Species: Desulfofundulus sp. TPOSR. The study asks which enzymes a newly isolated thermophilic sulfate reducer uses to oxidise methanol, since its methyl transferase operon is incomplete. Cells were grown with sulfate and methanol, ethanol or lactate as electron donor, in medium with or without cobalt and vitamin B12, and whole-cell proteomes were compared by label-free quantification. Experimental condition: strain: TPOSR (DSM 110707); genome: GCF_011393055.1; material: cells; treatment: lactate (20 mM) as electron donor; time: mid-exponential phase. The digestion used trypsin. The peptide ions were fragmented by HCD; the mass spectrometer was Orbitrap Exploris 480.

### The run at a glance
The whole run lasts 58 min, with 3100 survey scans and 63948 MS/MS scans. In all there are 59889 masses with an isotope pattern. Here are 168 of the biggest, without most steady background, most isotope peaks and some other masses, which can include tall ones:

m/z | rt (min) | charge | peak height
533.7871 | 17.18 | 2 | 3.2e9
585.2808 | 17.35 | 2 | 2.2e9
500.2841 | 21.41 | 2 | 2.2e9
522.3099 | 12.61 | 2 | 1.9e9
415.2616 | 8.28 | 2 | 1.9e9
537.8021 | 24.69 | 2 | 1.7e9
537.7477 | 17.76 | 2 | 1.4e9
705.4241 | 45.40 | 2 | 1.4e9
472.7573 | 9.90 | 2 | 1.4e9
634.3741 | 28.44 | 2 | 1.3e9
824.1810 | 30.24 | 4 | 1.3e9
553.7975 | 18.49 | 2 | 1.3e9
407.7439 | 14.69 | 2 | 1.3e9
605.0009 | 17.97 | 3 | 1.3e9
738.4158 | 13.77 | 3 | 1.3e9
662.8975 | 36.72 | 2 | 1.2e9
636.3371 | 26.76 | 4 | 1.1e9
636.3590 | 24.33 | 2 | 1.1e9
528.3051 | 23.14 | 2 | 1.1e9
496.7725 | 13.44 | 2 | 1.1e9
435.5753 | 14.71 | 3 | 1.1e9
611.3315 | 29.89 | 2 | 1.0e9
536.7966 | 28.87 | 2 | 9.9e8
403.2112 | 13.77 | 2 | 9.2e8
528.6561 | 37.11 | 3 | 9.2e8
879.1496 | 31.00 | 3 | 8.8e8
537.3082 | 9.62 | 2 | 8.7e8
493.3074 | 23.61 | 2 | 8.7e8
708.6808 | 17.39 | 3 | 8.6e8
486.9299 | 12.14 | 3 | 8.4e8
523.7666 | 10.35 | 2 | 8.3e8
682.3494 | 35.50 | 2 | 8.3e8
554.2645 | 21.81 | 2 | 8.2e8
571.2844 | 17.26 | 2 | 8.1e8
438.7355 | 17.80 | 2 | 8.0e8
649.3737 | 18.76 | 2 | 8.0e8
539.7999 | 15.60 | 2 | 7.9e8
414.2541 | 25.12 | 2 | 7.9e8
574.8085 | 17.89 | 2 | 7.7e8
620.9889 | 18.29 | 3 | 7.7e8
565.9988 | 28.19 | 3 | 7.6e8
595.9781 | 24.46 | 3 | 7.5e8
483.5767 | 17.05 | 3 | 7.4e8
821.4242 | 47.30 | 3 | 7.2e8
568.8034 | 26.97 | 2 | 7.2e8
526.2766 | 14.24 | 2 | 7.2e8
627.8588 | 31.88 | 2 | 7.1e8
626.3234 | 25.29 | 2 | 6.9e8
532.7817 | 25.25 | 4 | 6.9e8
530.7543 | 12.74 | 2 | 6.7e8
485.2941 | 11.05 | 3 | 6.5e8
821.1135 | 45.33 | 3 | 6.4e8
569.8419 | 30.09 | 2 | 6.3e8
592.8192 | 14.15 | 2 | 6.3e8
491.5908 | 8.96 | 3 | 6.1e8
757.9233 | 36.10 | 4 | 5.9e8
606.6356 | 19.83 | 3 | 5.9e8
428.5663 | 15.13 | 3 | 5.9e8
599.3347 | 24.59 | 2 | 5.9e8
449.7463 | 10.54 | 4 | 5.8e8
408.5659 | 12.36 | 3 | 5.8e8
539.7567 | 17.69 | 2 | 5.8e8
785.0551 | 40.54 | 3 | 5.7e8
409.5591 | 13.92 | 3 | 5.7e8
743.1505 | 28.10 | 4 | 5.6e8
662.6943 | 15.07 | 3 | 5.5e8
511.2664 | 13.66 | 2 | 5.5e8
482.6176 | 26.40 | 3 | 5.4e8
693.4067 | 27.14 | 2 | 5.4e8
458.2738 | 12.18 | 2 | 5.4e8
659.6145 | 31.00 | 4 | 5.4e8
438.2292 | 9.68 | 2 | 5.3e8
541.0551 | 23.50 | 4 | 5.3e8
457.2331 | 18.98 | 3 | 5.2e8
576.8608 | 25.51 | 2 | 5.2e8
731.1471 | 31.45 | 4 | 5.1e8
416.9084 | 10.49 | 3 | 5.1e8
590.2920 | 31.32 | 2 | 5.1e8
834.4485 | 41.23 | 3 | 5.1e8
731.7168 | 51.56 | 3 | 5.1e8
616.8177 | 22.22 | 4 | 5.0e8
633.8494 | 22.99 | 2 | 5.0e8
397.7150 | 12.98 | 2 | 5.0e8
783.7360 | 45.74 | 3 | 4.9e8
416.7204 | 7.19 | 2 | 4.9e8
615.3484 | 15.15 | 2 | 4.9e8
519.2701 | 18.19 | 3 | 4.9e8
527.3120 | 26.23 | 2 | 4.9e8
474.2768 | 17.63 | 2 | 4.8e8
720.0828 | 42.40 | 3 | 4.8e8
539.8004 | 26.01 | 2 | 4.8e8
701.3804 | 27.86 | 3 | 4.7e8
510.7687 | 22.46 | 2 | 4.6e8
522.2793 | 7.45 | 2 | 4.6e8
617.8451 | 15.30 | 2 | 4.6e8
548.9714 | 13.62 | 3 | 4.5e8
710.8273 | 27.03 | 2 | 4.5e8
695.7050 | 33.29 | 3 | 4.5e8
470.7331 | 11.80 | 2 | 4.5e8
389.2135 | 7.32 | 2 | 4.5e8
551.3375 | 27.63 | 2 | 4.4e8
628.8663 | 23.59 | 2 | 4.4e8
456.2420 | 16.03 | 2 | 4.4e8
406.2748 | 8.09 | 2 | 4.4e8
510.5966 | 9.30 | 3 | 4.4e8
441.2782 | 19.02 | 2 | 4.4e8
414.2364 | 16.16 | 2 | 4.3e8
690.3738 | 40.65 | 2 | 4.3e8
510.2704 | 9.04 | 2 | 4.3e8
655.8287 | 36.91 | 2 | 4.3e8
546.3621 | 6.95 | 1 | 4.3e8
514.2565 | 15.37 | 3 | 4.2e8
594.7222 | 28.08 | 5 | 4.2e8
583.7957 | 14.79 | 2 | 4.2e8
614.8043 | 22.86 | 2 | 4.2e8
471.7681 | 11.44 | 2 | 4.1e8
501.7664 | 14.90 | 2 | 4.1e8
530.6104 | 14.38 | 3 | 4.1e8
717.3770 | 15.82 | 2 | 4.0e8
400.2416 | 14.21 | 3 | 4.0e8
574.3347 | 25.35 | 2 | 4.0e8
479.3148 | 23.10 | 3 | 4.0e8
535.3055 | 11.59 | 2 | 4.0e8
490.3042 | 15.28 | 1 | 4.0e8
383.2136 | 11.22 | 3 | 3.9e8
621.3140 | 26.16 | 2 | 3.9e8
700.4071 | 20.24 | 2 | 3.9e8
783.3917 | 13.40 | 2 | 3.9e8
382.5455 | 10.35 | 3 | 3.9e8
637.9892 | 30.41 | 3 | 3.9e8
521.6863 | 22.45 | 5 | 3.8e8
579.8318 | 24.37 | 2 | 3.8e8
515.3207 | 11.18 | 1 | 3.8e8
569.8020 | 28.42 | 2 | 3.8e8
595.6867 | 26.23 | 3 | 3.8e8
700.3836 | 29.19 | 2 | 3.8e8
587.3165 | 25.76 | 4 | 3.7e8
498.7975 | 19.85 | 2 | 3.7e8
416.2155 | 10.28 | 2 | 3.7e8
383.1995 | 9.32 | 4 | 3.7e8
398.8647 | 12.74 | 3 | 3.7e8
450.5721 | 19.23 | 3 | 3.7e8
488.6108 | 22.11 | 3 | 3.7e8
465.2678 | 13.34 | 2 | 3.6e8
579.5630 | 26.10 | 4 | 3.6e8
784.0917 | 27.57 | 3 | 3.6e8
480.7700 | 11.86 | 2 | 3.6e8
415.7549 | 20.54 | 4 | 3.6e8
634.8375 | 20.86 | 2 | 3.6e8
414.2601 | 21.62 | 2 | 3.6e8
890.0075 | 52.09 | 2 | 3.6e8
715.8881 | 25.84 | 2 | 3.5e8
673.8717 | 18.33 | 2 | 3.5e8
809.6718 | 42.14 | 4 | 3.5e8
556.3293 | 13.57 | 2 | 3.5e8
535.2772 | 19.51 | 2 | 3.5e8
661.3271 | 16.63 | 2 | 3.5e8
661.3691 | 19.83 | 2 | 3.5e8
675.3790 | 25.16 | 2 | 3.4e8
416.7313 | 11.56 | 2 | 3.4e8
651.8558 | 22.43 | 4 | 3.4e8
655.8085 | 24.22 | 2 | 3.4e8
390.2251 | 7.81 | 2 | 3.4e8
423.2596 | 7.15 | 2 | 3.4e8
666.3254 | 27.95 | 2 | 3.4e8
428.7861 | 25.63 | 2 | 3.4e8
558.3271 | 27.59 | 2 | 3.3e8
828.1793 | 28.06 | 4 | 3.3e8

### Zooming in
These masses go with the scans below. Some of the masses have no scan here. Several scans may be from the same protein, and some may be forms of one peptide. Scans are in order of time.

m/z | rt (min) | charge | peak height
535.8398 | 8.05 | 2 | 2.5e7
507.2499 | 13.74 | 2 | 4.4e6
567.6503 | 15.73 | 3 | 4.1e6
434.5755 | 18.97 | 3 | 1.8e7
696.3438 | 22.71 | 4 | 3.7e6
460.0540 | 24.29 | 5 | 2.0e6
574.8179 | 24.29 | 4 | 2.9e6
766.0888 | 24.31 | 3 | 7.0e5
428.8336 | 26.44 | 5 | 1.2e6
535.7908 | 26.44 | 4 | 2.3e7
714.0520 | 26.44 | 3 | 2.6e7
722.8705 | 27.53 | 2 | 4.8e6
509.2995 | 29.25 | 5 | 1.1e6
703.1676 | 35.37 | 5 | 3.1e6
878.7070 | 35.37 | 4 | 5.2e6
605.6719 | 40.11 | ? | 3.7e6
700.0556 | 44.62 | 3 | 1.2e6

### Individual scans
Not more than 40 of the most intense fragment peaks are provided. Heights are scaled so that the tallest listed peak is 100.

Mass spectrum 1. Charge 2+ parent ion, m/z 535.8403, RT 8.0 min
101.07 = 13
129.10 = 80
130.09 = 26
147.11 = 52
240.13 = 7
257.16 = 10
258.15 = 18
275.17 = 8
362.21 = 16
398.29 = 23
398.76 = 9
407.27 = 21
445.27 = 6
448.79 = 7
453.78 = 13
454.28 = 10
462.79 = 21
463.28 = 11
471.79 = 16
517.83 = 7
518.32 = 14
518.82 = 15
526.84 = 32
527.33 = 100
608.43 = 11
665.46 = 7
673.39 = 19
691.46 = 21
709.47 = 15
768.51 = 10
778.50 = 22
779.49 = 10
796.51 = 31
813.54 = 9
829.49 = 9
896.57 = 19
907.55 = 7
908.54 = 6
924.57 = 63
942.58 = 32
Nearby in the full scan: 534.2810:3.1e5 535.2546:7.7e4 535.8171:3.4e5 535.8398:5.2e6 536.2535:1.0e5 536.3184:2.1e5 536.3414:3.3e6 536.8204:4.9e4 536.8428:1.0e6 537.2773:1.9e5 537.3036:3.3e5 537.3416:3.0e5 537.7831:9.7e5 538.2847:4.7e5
Assigned peaks: 147.11 = y1 | 275.17 = y2 | 362.21 = y3 | 673.39 = y6 | 829.49 = y7 | 942.58 = y8 | 471.79 = y8++ | 398.29 = b3 | 608.43 = b5 | 709.47 = b6 | 796.51 = b7 | 398.76 = b7++ | 924.57 = b8 | 462.79 = b8++ | 129.10 = y1-H2O | 130.09 = y1-NH3 | 257.16 = y2-H2O | 258.15 = y2-NH3 | 463.28 = y8-NH3++ | 691.46 = b6-H2O | 778.50 = b7-H2O | 907.55 = b8-NH3 | 453.78 = b8-H2O++ | 454.28 = b8-NH3++ | 768.51 = a7 | 896.57 = a8 | 526.84 = p-H2O++ | 527.33 = p-NH3++ | 101.07 = imm. Q
Proposed peptide: KLRPLTSQK
Conf.: firm
From: Translation initiation factor IF-2 (infB, A0A1M6B4N7, Desulfofundulus thermosubterraneus)

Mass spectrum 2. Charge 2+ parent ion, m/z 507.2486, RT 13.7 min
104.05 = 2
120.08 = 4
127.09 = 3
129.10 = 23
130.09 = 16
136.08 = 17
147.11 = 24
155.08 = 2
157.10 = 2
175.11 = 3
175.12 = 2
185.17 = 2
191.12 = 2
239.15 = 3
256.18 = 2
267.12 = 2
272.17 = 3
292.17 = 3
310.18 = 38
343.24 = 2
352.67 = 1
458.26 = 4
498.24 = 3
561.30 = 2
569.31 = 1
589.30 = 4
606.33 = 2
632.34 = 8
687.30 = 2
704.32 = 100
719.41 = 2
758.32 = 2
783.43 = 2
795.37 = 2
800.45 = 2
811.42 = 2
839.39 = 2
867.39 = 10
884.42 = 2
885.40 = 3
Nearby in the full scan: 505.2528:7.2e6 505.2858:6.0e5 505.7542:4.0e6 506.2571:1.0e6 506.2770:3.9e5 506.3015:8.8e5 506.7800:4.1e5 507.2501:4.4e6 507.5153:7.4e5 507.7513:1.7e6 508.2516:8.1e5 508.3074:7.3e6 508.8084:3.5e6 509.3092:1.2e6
Assigned peaks: 147.11 = y1 | 310.18 = y2 | 758.32 = y6 | 256.18 = b2 | 458.26 = b4 | 589.30 = b5 | 704.32 = b6 | 352.67 = b6++ | 867.39 = b7 | 129.10 = y1-H2O | 130.09 = y1-NH3 | 292.17 = y2-H2O | 239.15 = b2-NH3 | 687.30 = b6-NH3 | 561.30 = a5 | 839.39 = a7 | 498.24 = p-H2O++ | 104.05 = imm. M | 136.08 = imm. Y
Proposed peptide: VRAMMDYK
Conf.: good
From: Translation initiation factor IF-2 (infB, A0A1M6B4N7, Desulfofundulus thermosubterraneus)

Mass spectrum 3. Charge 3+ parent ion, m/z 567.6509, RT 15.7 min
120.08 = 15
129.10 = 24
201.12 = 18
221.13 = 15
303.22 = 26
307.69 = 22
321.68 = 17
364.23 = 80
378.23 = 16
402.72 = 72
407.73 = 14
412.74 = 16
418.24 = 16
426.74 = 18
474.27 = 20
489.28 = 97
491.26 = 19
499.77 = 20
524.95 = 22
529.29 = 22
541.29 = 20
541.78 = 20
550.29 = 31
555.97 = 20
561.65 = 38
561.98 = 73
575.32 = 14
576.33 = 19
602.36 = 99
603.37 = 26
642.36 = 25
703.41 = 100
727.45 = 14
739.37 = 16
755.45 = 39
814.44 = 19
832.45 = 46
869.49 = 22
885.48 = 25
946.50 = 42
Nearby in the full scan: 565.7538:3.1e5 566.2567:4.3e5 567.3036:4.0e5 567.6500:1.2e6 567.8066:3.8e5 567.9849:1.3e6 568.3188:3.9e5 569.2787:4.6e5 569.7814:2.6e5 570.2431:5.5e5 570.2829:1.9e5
Assigned peaks: 303.22 = y2 | 418.24 = y3 | 489.28 = y4 | 602.36 = y5 | 703.41 = y6 | 832.45 = y7 | 946.50 = y8 | 642.36 = b5 | 321.68 = b5++ | 755.45 = b6 | 378.23 = b6++ | 869.49 = b7 | 499.77 = b8++ | 550.29 = b9++ | 129.10 = y1-H2O | 814.44 = y7-H2O | 407.73 = y7-H2O++ | 426.74 = b7-NH3++ | 491.26 = b8-NH3++ | 541.29 = b9-H2O++ | 541.78 = b9-NH3++ | 727.45 = a6 | 561.65 = p-H2O+++ | 561.98 = p-NH3+++
Proposed peptide: DRKELLNETLADRK
Conf.: firm
From: Translation initiation factor IF-2 (infB, A0A1M6B4N7, Desulfofundulus thermosubterraneus)

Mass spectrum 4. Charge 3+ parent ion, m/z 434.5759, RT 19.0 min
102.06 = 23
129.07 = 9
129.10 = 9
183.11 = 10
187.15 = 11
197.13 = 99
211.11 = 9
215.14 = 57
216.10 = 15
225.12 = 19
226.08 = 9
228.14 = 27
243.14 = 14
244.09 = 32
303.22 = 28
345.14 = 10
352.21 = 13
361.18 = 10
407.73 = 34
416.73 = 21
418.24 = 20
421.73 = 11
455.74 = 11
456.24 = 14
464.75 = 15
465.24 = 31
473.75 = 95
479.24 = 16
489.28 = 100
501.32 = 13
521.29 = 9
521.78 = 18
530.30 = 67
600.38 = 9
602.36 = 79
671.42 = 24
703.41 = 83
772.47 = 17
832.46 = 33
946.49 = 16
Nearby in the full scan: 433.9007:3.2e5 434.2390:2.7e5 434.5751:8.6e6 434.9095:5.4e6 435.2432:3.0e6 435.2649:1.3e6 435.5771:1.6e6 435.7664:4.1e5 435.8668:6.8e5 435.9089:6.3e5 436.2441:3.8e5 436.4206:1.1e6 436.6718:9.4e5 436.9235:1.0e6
Relative to scan 3, the neutral mass is about 399.22 Da lighter. Shared peaks include that scan's y2, y3, y4, y5, y6, y7 and y8. Shifted by that mass: that scan's b5 to 243.14 (b2 here).
Assigned peaks: 303.22 = y2 | 418.24 = y3 | 489.28 = y4 | 602.36 = y5 | 703.41 = y6 | 352.21 = y6++ | 832.46 = y7 | 416.73 = y7++ | 946.49 = y8 | 473.75 = y8++ | 530.30 = y9++ | 243.14 = b2 | 129.10 = y1-H2O | 407.73 = y7-H2O++ | 464.75 = y8-H2O++ | 465.24 = y8-NH3++ | 521.29 = y9-H2O++ | 521.78 = y9-NH3++ | 225.12 = b2-H2O | 102.06 = a1 | 215.14 = a2 | 216.10 = int. NE-CO | 226.08 = int. NE-H2O | 228.14 = int. LN | 244.09 = int. NE | 345.14 = int. NET
Proposed peptide: ELLNETLADRK
Conf.: firm
From: Translation initiation factor IF-2 (infB, A0A1M6B4N7, Desulfofundulus thermosubterraneus)

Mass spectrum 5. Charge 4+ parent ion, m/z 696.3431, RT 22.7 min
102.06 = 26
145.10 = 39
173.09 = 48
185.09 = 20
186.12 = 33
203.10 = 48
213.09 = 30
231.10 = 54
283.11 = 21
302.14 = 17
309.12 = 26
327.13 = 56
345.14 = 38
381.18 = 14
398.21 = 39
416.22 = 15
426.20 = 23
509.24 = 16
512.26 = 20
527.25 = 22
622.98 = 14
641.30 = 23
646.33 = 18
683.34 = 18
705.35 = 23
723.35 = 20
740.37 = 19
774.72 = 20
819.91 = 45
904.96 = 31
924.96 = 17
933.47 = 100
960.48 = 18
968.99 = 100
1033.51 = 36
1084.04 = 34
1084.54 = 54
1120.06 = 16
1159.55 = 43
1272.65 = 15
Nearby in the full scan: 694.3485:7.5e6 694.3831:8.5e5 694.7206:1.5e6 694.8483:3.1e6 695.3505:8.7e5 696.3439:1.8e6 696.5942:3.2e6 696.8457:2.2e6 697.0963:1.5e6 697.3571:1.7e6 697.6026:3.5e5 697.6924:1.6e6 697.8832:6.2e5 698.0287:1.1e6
Assigned peaks: 512.26 = y4 | 641.30 = y5 | 740.37 = y6 | 1159.55 = y10 | 1272.65 = y11 | 705.35 = y12++ | 819.91 = y14++ | 904.96 = y16++ | 933.47 = y17++ | 968.99 = y18++ | 646.33 = y18+++ | 1033.51 = y19++ | 1084.04 = y20++ | 231.10 = b2 | 345.14 = b3 | 924.96 = y17-NH3++ | 960.48 = y18-NH3++ | 213.09 = b2-H2O | 327.13 = b3-H2O | 426.20 = b4-H2O | 527.25 = b5-H2O | 102.06 = a1 | 203.10 = a2 | 145.10 = int. TA-CO | 173.09 = int. TA | 302.14 = int. ATE | 416.22 = int. TNVT | 1084.54 = y20++ M+1
Proposed peptide: ETNVTATEAGGITQHIGAYQVEHNNK
Conf.: firm
From: Translation initiation factor IF-2 (infB, A0A1M6B4N7, Desulfofundulus thermosubterraneus)

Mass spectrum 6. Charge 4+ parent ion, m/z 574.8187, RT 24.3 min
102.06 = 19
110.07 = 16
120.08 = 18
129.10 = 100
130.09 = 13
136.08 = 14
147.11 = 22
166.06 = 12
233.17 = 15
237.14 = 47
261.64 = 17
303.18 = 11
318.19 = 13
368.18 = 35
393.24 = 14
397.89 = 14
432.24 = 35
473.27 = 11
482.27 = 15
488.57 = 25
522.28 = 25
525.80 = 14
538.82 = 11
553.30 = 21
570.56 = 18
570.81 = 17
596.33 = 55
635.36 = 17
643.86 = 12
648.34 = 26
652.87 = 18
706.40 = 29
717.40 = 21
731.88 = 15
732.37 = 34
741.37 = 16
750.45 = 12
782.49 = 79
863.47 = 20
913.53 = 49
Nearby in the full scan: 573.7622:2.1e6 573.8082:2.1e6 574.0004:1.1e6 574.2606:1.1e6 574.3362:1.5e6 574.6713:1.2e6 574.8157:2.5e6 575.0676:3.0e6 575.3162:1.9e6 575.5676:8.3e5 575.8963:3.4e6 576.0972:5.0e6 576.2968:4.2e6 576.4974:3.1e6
Assigned peaks: 147.11 = y1 | 648.34 = y5 | 863.47 = y7 | 432.24 = y7++ | 553.30 = y9++ | 731.88 = y12++ | 393.24 = b3 | 522.28 = b4 | 261.64 = b4++ | 635.36 = b5 | 318.19 = b5++ | 706.40 = b6 | 482.27 = b8++ | 538.82 = b9++ | 596.33 = b10++ | 397.89 = b10+++ | 652.87 = b11++ | 717.40 = b12++ | 129.10 = y1-H2O | 130.09 = y1-NH3 | 473.27 = b8-H2O++ | 643.86 = b11-H2O++ | 570.56 = p-NH3++++ | 237.14 = int. VH | 102.06 = imm. E | 110.07 = imm. H | 570.81 = p-NH3++++ M+1
Proposed peptide: RVHELAKELDIESKELMQK
Conf.: firm
From: Translation initiation factor IF-2 (infB, A0A1M6B4N7, Desulfofundulus thermosubterraneus)

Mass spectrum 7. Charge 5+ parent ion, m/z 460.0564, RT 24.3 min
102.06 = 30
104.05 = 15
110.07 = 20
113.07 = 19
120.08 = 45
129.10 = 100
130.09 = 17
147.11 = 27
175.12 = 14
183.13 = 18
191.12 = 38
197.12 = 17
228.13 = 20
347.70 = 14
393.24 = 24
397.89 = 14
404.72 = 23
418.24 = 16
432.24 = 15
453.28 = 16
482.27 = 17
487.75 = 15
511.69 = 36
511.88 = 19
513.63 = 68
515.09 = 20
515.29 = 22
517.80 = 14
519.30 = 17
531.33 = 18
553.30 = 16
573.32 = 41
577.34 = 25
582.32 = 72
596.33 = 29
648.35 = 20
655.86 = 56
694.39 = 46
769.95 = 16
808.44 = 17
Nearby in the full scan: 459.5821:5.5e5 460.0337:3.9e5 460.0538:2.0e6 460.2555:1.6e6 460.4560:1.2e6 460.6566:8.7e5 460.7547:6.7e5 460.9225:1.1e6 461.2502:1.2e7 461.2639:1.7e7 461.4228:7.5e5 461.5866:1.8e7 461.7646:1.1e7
The same neutral mass as scan 6, at another charge and at about the same time. The peaks in common include scan 6's b3, b8++, b10++, b10+++, y1, y5, y7++ and y9++.
Assigned peaks: 147.11 = y1 | 519.30 = y4 | 648.35 = y5 | 432.24 = y7++ | 553.30 = y9++ | 393.24 = b3 | 197.12 = b3++ | 482.27 = b8++ | 596.33 = b10++ | 397.89 = b10+++ | 129.10 = y1-H2O | 130.09 = y1-NH3 | 487.75 = y8-H2O++ | 102.06 = imm. E | 104.05 = imm. M | 110.07 = imm. H
Proposed peptide: RVHELAKELDIESKELMQK
Conf.: good
From: Translation initiation factor IF-2 (infB, A0A1M6B4N7, Desulfofundulus thermosubterraneus)

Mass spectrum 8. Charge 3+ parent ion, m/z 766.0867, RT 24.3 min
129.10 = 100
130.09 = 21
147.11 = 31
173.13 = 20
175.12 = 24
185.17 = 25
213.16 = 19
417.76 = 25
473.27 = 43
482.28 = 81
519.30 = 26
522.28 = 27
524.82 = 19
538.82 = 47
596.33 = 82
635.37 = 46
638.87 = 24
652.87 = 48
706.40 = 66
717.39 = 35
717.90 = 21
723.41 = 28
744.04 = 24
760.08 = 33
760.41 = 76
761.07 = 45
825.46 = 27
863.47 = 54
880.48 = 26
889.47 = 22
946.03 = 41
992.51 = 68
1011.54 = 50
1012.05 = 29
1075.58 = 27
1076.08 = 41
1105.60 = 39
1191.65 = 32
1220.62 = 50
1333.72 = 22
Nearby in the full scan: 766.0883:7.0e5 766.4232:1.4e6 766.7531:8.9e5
Same neutral mass as scan 7, at another charge and at about the same time. Recurring here: scan 7's b8++, b10++, y1 and y4.
Assigned peaks: 147.11 = y1 | 519.30 = y4 | 863.47 = y7 | 992.51 = y8 | 1105.60 = y9 | 1220.62 = y10 | 1333.72 = y11 | 522.28 = b4 | 635.37 = b5 | 706.40 = b6 | 417.76 = b7++ | 482.28 = b8++ | 538.82 = b9++ | 1191.65 = b10 | 596.33 = b10++ | 652.87 = b11++ | 717.39 = b12++ | 889.47 = b15++ | 946.03 = b16++ | 1011.54 = b17++ | 1075.58 = b18++ | 129.10 = y1-H2O | 130.09 = y1-NH3 | 473.27 = b8-H2O++ | 880.48 = b15-H2O++ | 760.08 = p-H2O+++ | 760.41 = p-NH3+++ | 1076.08 = b18++ M+1
Proposed peptide: RVHELAKELDIESKELMQK
Conf.: firm
From: Translation initiation factor IF-2 (infB, A0A1M6B4N7, Desulfofundulus thermosubterraneus)

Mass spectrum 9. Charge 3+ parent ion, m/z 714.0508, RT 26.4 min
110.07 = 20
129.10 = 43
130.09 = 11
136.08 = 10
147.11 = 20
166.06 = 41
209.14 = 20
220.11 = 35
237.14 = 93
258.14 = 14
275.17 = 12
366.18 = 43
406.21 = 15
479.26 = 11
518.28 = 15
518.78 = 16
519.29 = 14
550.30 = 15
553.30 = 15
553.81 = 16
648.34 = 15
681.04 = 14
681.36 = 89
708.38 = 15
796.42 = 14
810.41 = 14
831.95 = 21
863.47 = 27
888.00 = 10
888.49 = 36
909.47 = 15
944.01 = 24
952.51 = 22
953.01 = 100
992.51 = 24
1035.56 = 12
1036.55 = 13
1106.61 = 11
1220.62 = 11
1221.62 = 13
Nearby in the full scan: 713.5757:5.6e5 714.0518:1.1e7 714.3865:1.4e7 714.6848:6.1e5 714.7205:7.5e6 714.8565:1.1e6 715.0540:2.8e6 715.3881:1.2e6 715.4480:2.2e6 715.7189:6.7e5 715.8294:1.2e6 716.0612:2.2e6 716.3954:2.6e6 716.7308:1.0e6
Compared with scan 8, this peptide measures about 156.11 Da lighter. Recurring here: scan 8's y1, y7, y8 and y10. Moved by the same mass, divided by the ion's charge: scan 8's b4 to 366.18 (b3 here), b5 to 479.26 (b4 here), b6 to 550.30 (b5 here), b10 to 1035.56 (b9 here), b10++ to 518.28 (b9++ here).
Assigned peaks: 147.11 = y1 | 275.17 = y2 | 406.21 = y3 | 648.34 = y5 | 863.47 = y7 | 992.51 = y8 | 553.30 = y9++ | 1220.62 = y10 | 952.51 = y16++ | 237.14 = b2 | 366.18 = b3 | 479.26 = b4 | 550.30 = b5 | 1035.56 = b9 | 518.28 = b9++ | 129.10 = y1-H2O | 130.09 = y1-NH3 | 258.14 = y2-NH3 | 209.14 = a2 | 708.38 = p-NH3+++ | 110.07 = imm. H | 518.78 = b9++ M+1 | 553.81 = y9++ M+1 | 1036.55 = b9 M+1 | 1221.62 = y10 M+1
Proposed peptide: VHELAKELDIESKELMQK
Conf.: firm
From: Translation initiation factor IF-2 (infB, A0A1M6B4N7, Desulfofundulus thermosubterraneus)

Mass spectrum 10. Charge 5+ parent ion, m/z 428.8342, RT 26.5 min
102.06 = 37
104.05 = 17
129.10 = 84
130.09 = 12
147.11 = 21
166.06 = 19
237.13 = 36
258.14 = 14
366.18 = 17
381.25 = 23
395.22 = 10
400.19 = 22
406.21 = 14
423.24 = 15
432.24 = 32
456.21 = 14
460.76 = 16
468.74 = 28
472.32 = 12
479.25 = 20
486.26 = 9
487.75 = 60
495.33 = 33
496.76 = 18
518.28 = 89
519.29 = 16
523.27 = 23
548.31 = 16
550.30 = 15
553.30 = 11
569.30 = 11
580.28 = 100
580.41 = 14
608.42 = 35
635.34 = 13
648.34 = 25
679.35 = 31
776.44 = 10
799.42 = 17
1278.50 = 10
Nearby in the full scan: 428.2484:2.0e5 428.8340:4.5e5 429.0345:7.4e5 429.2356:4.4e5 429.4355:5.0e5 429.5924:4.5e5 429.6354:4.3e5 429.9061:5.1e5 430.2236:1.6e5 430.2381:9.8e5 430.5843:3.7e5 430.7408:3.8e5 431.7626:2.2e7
The same neutral mass as scan 9, at another charge and at about the same time. The peaks in common include that scan's b2, b3, b5, b9++, y1, y3, y5 and y9++.
Assigned peaks: 147.11 = y1 | 406.21 = y3 | 519.29 = y4 | 648.34 = y5 | 776.44 = y6 | 432.24 = y7++ | 496.76 = y8++ | 553.30 = y9++ | 635.34 = y16+++ | 237.13 = b2 | 366.18 = b3 | 550.30 = b5 | 460.76 = b8++ | 518.28 = b9++ | 129.10 = y1-H2O | 130.09 = y1-NH3 | 258.14 = y2-NH3 | 487.75 = y8-H2O++ | 395.22 = b7-H2O++ | 102.06 = imm. E | 104.05 = imm. M
Proposed peptide: VHELAKELDIESKELMQK
Conf.: firm
From: Translation initiation factor IF-2 (infB, A0A1M6B4N7, Desulfofundulus thermosubterraneus)

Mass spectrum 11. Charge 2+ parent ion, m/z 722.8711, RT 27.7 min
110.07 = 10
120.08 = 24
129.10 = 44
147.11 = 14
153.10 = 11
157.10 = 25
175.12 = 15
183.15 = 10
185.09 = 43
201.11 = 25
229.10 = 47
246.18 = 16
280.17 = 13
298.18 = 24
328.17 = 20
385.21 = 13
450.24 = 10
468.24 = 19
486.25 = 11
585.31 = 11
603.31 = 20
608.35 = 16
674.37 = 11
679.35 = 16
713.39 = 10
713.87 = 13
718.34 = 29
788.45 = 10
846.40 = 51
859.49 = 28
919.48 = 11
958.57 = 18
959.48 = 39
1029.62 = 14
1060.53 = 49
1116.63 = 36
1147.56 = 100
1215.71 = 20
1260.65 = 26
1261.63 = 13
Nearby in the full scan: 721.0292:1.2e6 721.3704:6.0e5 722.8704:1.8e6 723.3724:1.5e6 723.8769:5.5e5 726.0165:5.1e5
Assigned peaks: 175.12 = y1 | 603.31 = y5 | 718.34 = y6 | 846.40 = y7 | 959.48 = y8 | 1060.53 = y9 | 1147.56 = y10 | 1260.65 = y11 | 679.35 = y12++ | 185.09 = b2 | 298.18 = b3 | 385.21 = b4 | 280.17 = b3-H2O | 468.24 = b5-H2O | 157.10 = a2 | 713.87 = p-H2O++
Proposed peptide: SPLSTLQDAEVER
Conf.: firm
From: Translation initiation factor IF-2 (infB, A0A1M6B4N7, Desulfofundulus thermosubterraneus)

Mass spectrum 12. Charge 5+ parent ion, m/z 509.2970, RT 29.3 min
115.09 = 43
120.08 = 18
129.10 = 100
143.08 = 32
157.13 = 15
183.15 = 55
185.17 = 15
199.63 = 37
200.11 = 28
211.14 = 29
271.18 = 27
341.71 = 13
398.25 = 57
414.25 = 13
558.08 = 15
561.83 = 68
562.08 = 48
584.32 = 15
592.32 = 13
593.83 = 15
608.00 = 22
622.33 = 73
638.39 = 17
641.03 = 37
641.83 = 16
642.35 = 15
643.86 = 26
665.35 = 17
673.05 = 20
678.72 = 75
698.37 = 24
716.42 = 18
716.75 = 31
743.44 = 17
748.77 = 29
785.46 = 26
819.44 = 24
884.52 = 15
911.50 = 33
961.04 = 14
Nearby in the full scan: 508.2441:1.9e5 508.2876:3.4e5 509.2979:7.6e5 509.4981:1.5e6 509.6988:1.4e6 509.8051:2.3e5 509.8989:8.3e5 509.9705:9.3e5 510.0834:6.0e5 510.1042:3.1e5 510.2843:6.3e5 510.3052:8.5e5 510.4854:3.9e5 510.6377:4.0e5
Assigned peaks: 584.32 = y10++ | 641.83 = y11++ | 698.37 = y12++ | 819.44 = y14++ | 911.50 = y16++ | 608.00 = y16+++ | 961.04 = y17++ | 641.03 = y17+++ | 678.72 = y18+++ | 716.42 = y19+++ | 748.77 = y20+++ | 143.08 = b2 | 200.11 = b3 | 129.10 = y1-H2O | 115.09 = a2 | 716.75 = y19+++ M+1
Proposed peptide: AAGVPIIVAINKIDRPDANPDRVK
Conf.: good
From: Translation initiation factor IF-2 (infB, A0A1M6B4N7, Desulfofundulus thermosubterraneus)

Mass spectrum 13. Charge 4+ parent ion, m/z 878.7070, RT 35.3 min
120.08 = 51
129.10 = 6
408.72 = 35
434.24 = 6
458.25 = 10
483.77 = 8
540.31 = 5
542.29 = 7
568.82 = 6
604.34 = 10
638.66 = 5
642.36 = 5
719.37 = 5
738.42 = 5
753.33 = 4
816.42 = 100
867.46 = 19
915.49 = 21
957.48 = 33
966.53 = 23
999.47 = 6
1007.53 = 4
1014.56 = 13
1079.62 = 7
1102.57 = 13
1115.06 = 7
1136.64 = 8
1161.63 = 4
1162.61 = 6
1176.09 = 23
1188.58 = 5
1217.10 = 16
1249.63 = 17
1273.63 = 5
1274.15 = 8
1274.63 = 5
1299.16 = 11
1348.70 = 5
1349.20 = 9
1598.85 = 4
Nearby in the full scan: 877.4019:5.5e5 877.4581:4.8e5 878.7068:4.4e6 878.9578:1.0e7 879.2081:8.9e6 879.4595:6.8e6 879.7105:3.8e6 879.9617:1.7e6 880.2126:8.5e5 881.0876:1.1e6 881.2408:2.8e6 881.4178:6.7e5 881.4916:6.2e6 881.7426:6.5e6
Assigned peaks: 604.34 = y5 | 719.37 = y6 | 816.42 = y7 | 408.72 = y7++ | 915.49 = y8 | 458.25 = y8++ | 1014.56 = y9 | 1161.63 = y10 | 957.48 = y17++ | 638.66 = y17+++ | 1115.06 = y20++ | 1188.58 = y21++ | 1217.10 = y22++ | 1273.63 = y23++ | 542.29 = b6 | 738.42 = b8 | 867.46 = b9 | 434.24 = b9++ | 966.53 = b10 | 483.77 = b10++ | 1079.62 = b11 | 540.31 = b11++ | 1136.64 = b12 | 568.82 = b12++ | 642.36 = b13++ | 1598.85 = b16 | 1102.57 = b22++ | 1176.09 = b23++ | 1249.63 = b24++ | 1299.16 = b25++ | 1348.70 = b26++ | 120.08 = imm. F | 1349.20 = b26++ M+1
Proposed peptide: KAGPSTPVEVLGFSEVPHAGDQFFVVPDEKTAR
Conf.: good
From: Translation initiation factor IF-2 (infB, A0A1M6B4N7, Desulfofundulus thermosubterraneus)

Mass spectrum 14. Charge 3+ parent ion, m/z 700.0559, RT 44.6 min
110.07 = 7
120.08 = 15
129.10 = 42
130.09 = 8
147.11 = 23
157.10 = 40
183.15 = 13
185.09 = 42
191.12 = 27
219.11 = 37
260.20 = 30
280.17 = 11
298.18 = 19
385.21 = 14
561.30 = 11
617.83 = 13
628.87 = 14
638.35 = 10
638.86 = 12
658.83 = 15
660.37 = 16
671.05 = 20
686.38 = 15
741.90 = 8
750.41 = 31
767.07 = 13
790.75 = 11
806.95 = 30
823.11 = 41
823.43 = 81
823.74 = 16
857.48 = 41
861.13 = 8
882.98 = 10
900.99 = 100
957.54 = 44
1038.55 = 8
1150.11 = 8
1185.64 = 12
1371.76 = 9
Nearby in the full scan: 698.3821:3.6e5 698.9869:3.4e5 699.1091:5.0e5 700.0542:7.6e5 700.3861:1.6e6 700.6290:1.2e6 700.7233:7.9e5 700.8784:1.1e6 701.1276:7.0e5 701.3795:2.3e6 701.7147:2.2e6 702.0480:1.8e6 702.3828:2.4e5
Relative to scan 11, this peptide measures about 653.42 Da heavier. The peaks in common include scan 11's b2, b3 and b4. Moved by the same mass: scan 11's y6 to 1371.76 (y12 here).
Assigned peaks: 147.11 = y1 | 260.20 = y2 | 628.87 = y11++ | 1371.76 = y12 | 686.38 = y12++ | 750.41 = y13++ | 806.95 = y14++ | 857.48 = y15++ | 900.99 = y16++ | 957.54 = y17++ | 671.05 = y18+++ | 185.09 = b2 | 298.18 = b3 | 385.21 = b4 | 129.10 = y1-H2O | 130.09 = y1-NH3 | 741.90 = y13-NH3++ | 280.17 = b3-H2O | 157.10 = a2
Proposed peptide: SPLSTLQDAEVERVLAELK
Conf.: firm
From: Translation initiation factor IF-2 (infB, A0A1M6B4N7, Desulfofundulus thermosubterraneus)

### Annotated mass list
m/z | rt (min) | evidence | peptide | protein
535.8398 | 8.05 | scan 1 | KLRPLTSQK | infB
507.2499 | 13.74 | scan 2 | VRAMMDYK | infB
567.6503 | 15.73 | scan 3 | DRKELLNETLADRK | infB
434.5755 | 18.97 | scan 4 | ELLNETLADRK | infB
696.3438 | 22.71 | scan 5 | ETNVTATEAGGITQHIGAYQVEHNNK | infB
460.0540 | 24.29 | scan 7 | RVHELAKELDIESKELMQK | infB
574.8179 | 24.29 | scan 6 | RVHELAKELDIESKELMQK | infB
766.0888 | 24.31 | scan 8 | RVHELAKELDIESKELMQK | infB
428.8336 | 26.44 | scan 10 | VHELAKELDIESKELMQK | infB
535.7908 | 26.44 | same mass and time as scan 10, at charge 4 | VHELAKELDIESKELMQK | infB
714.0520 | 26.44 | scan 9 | VHELAKELDIESKELMQK | infB
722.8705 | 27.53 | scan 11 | SPLSTLQDAEVER | infB
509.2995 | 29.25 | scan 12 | AAGVPIIVAINKIDRPDANPDRVK | infB
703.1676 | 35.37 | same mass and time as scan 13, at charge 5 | KAGPSTPVEVLGFSEVPHAGDQFFVVPDEKTAR | infB
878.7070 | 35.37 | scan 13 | KAGPSTPVEVLGFSEVPHAGDQFFVVPDEKTAR | infB
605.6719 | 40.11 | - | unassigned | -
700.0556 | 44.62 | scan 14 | SPLSTLQDAEVERVLAELK | infB

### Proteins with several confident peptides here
- Scans 1, 2, 3, 4, 5, 6, 7, 8, 9, 10, 11, 12, 13 and 14: 11 peptides of Translation initiation factor IF-2 (infB, A0A1M6B4N7, Desulfofundulus thermosubterraneus). These scans cover residues 5-23, 33-51, 229-250, 373-398, 448-471, 566-573 and 579-611 of its 851 residues.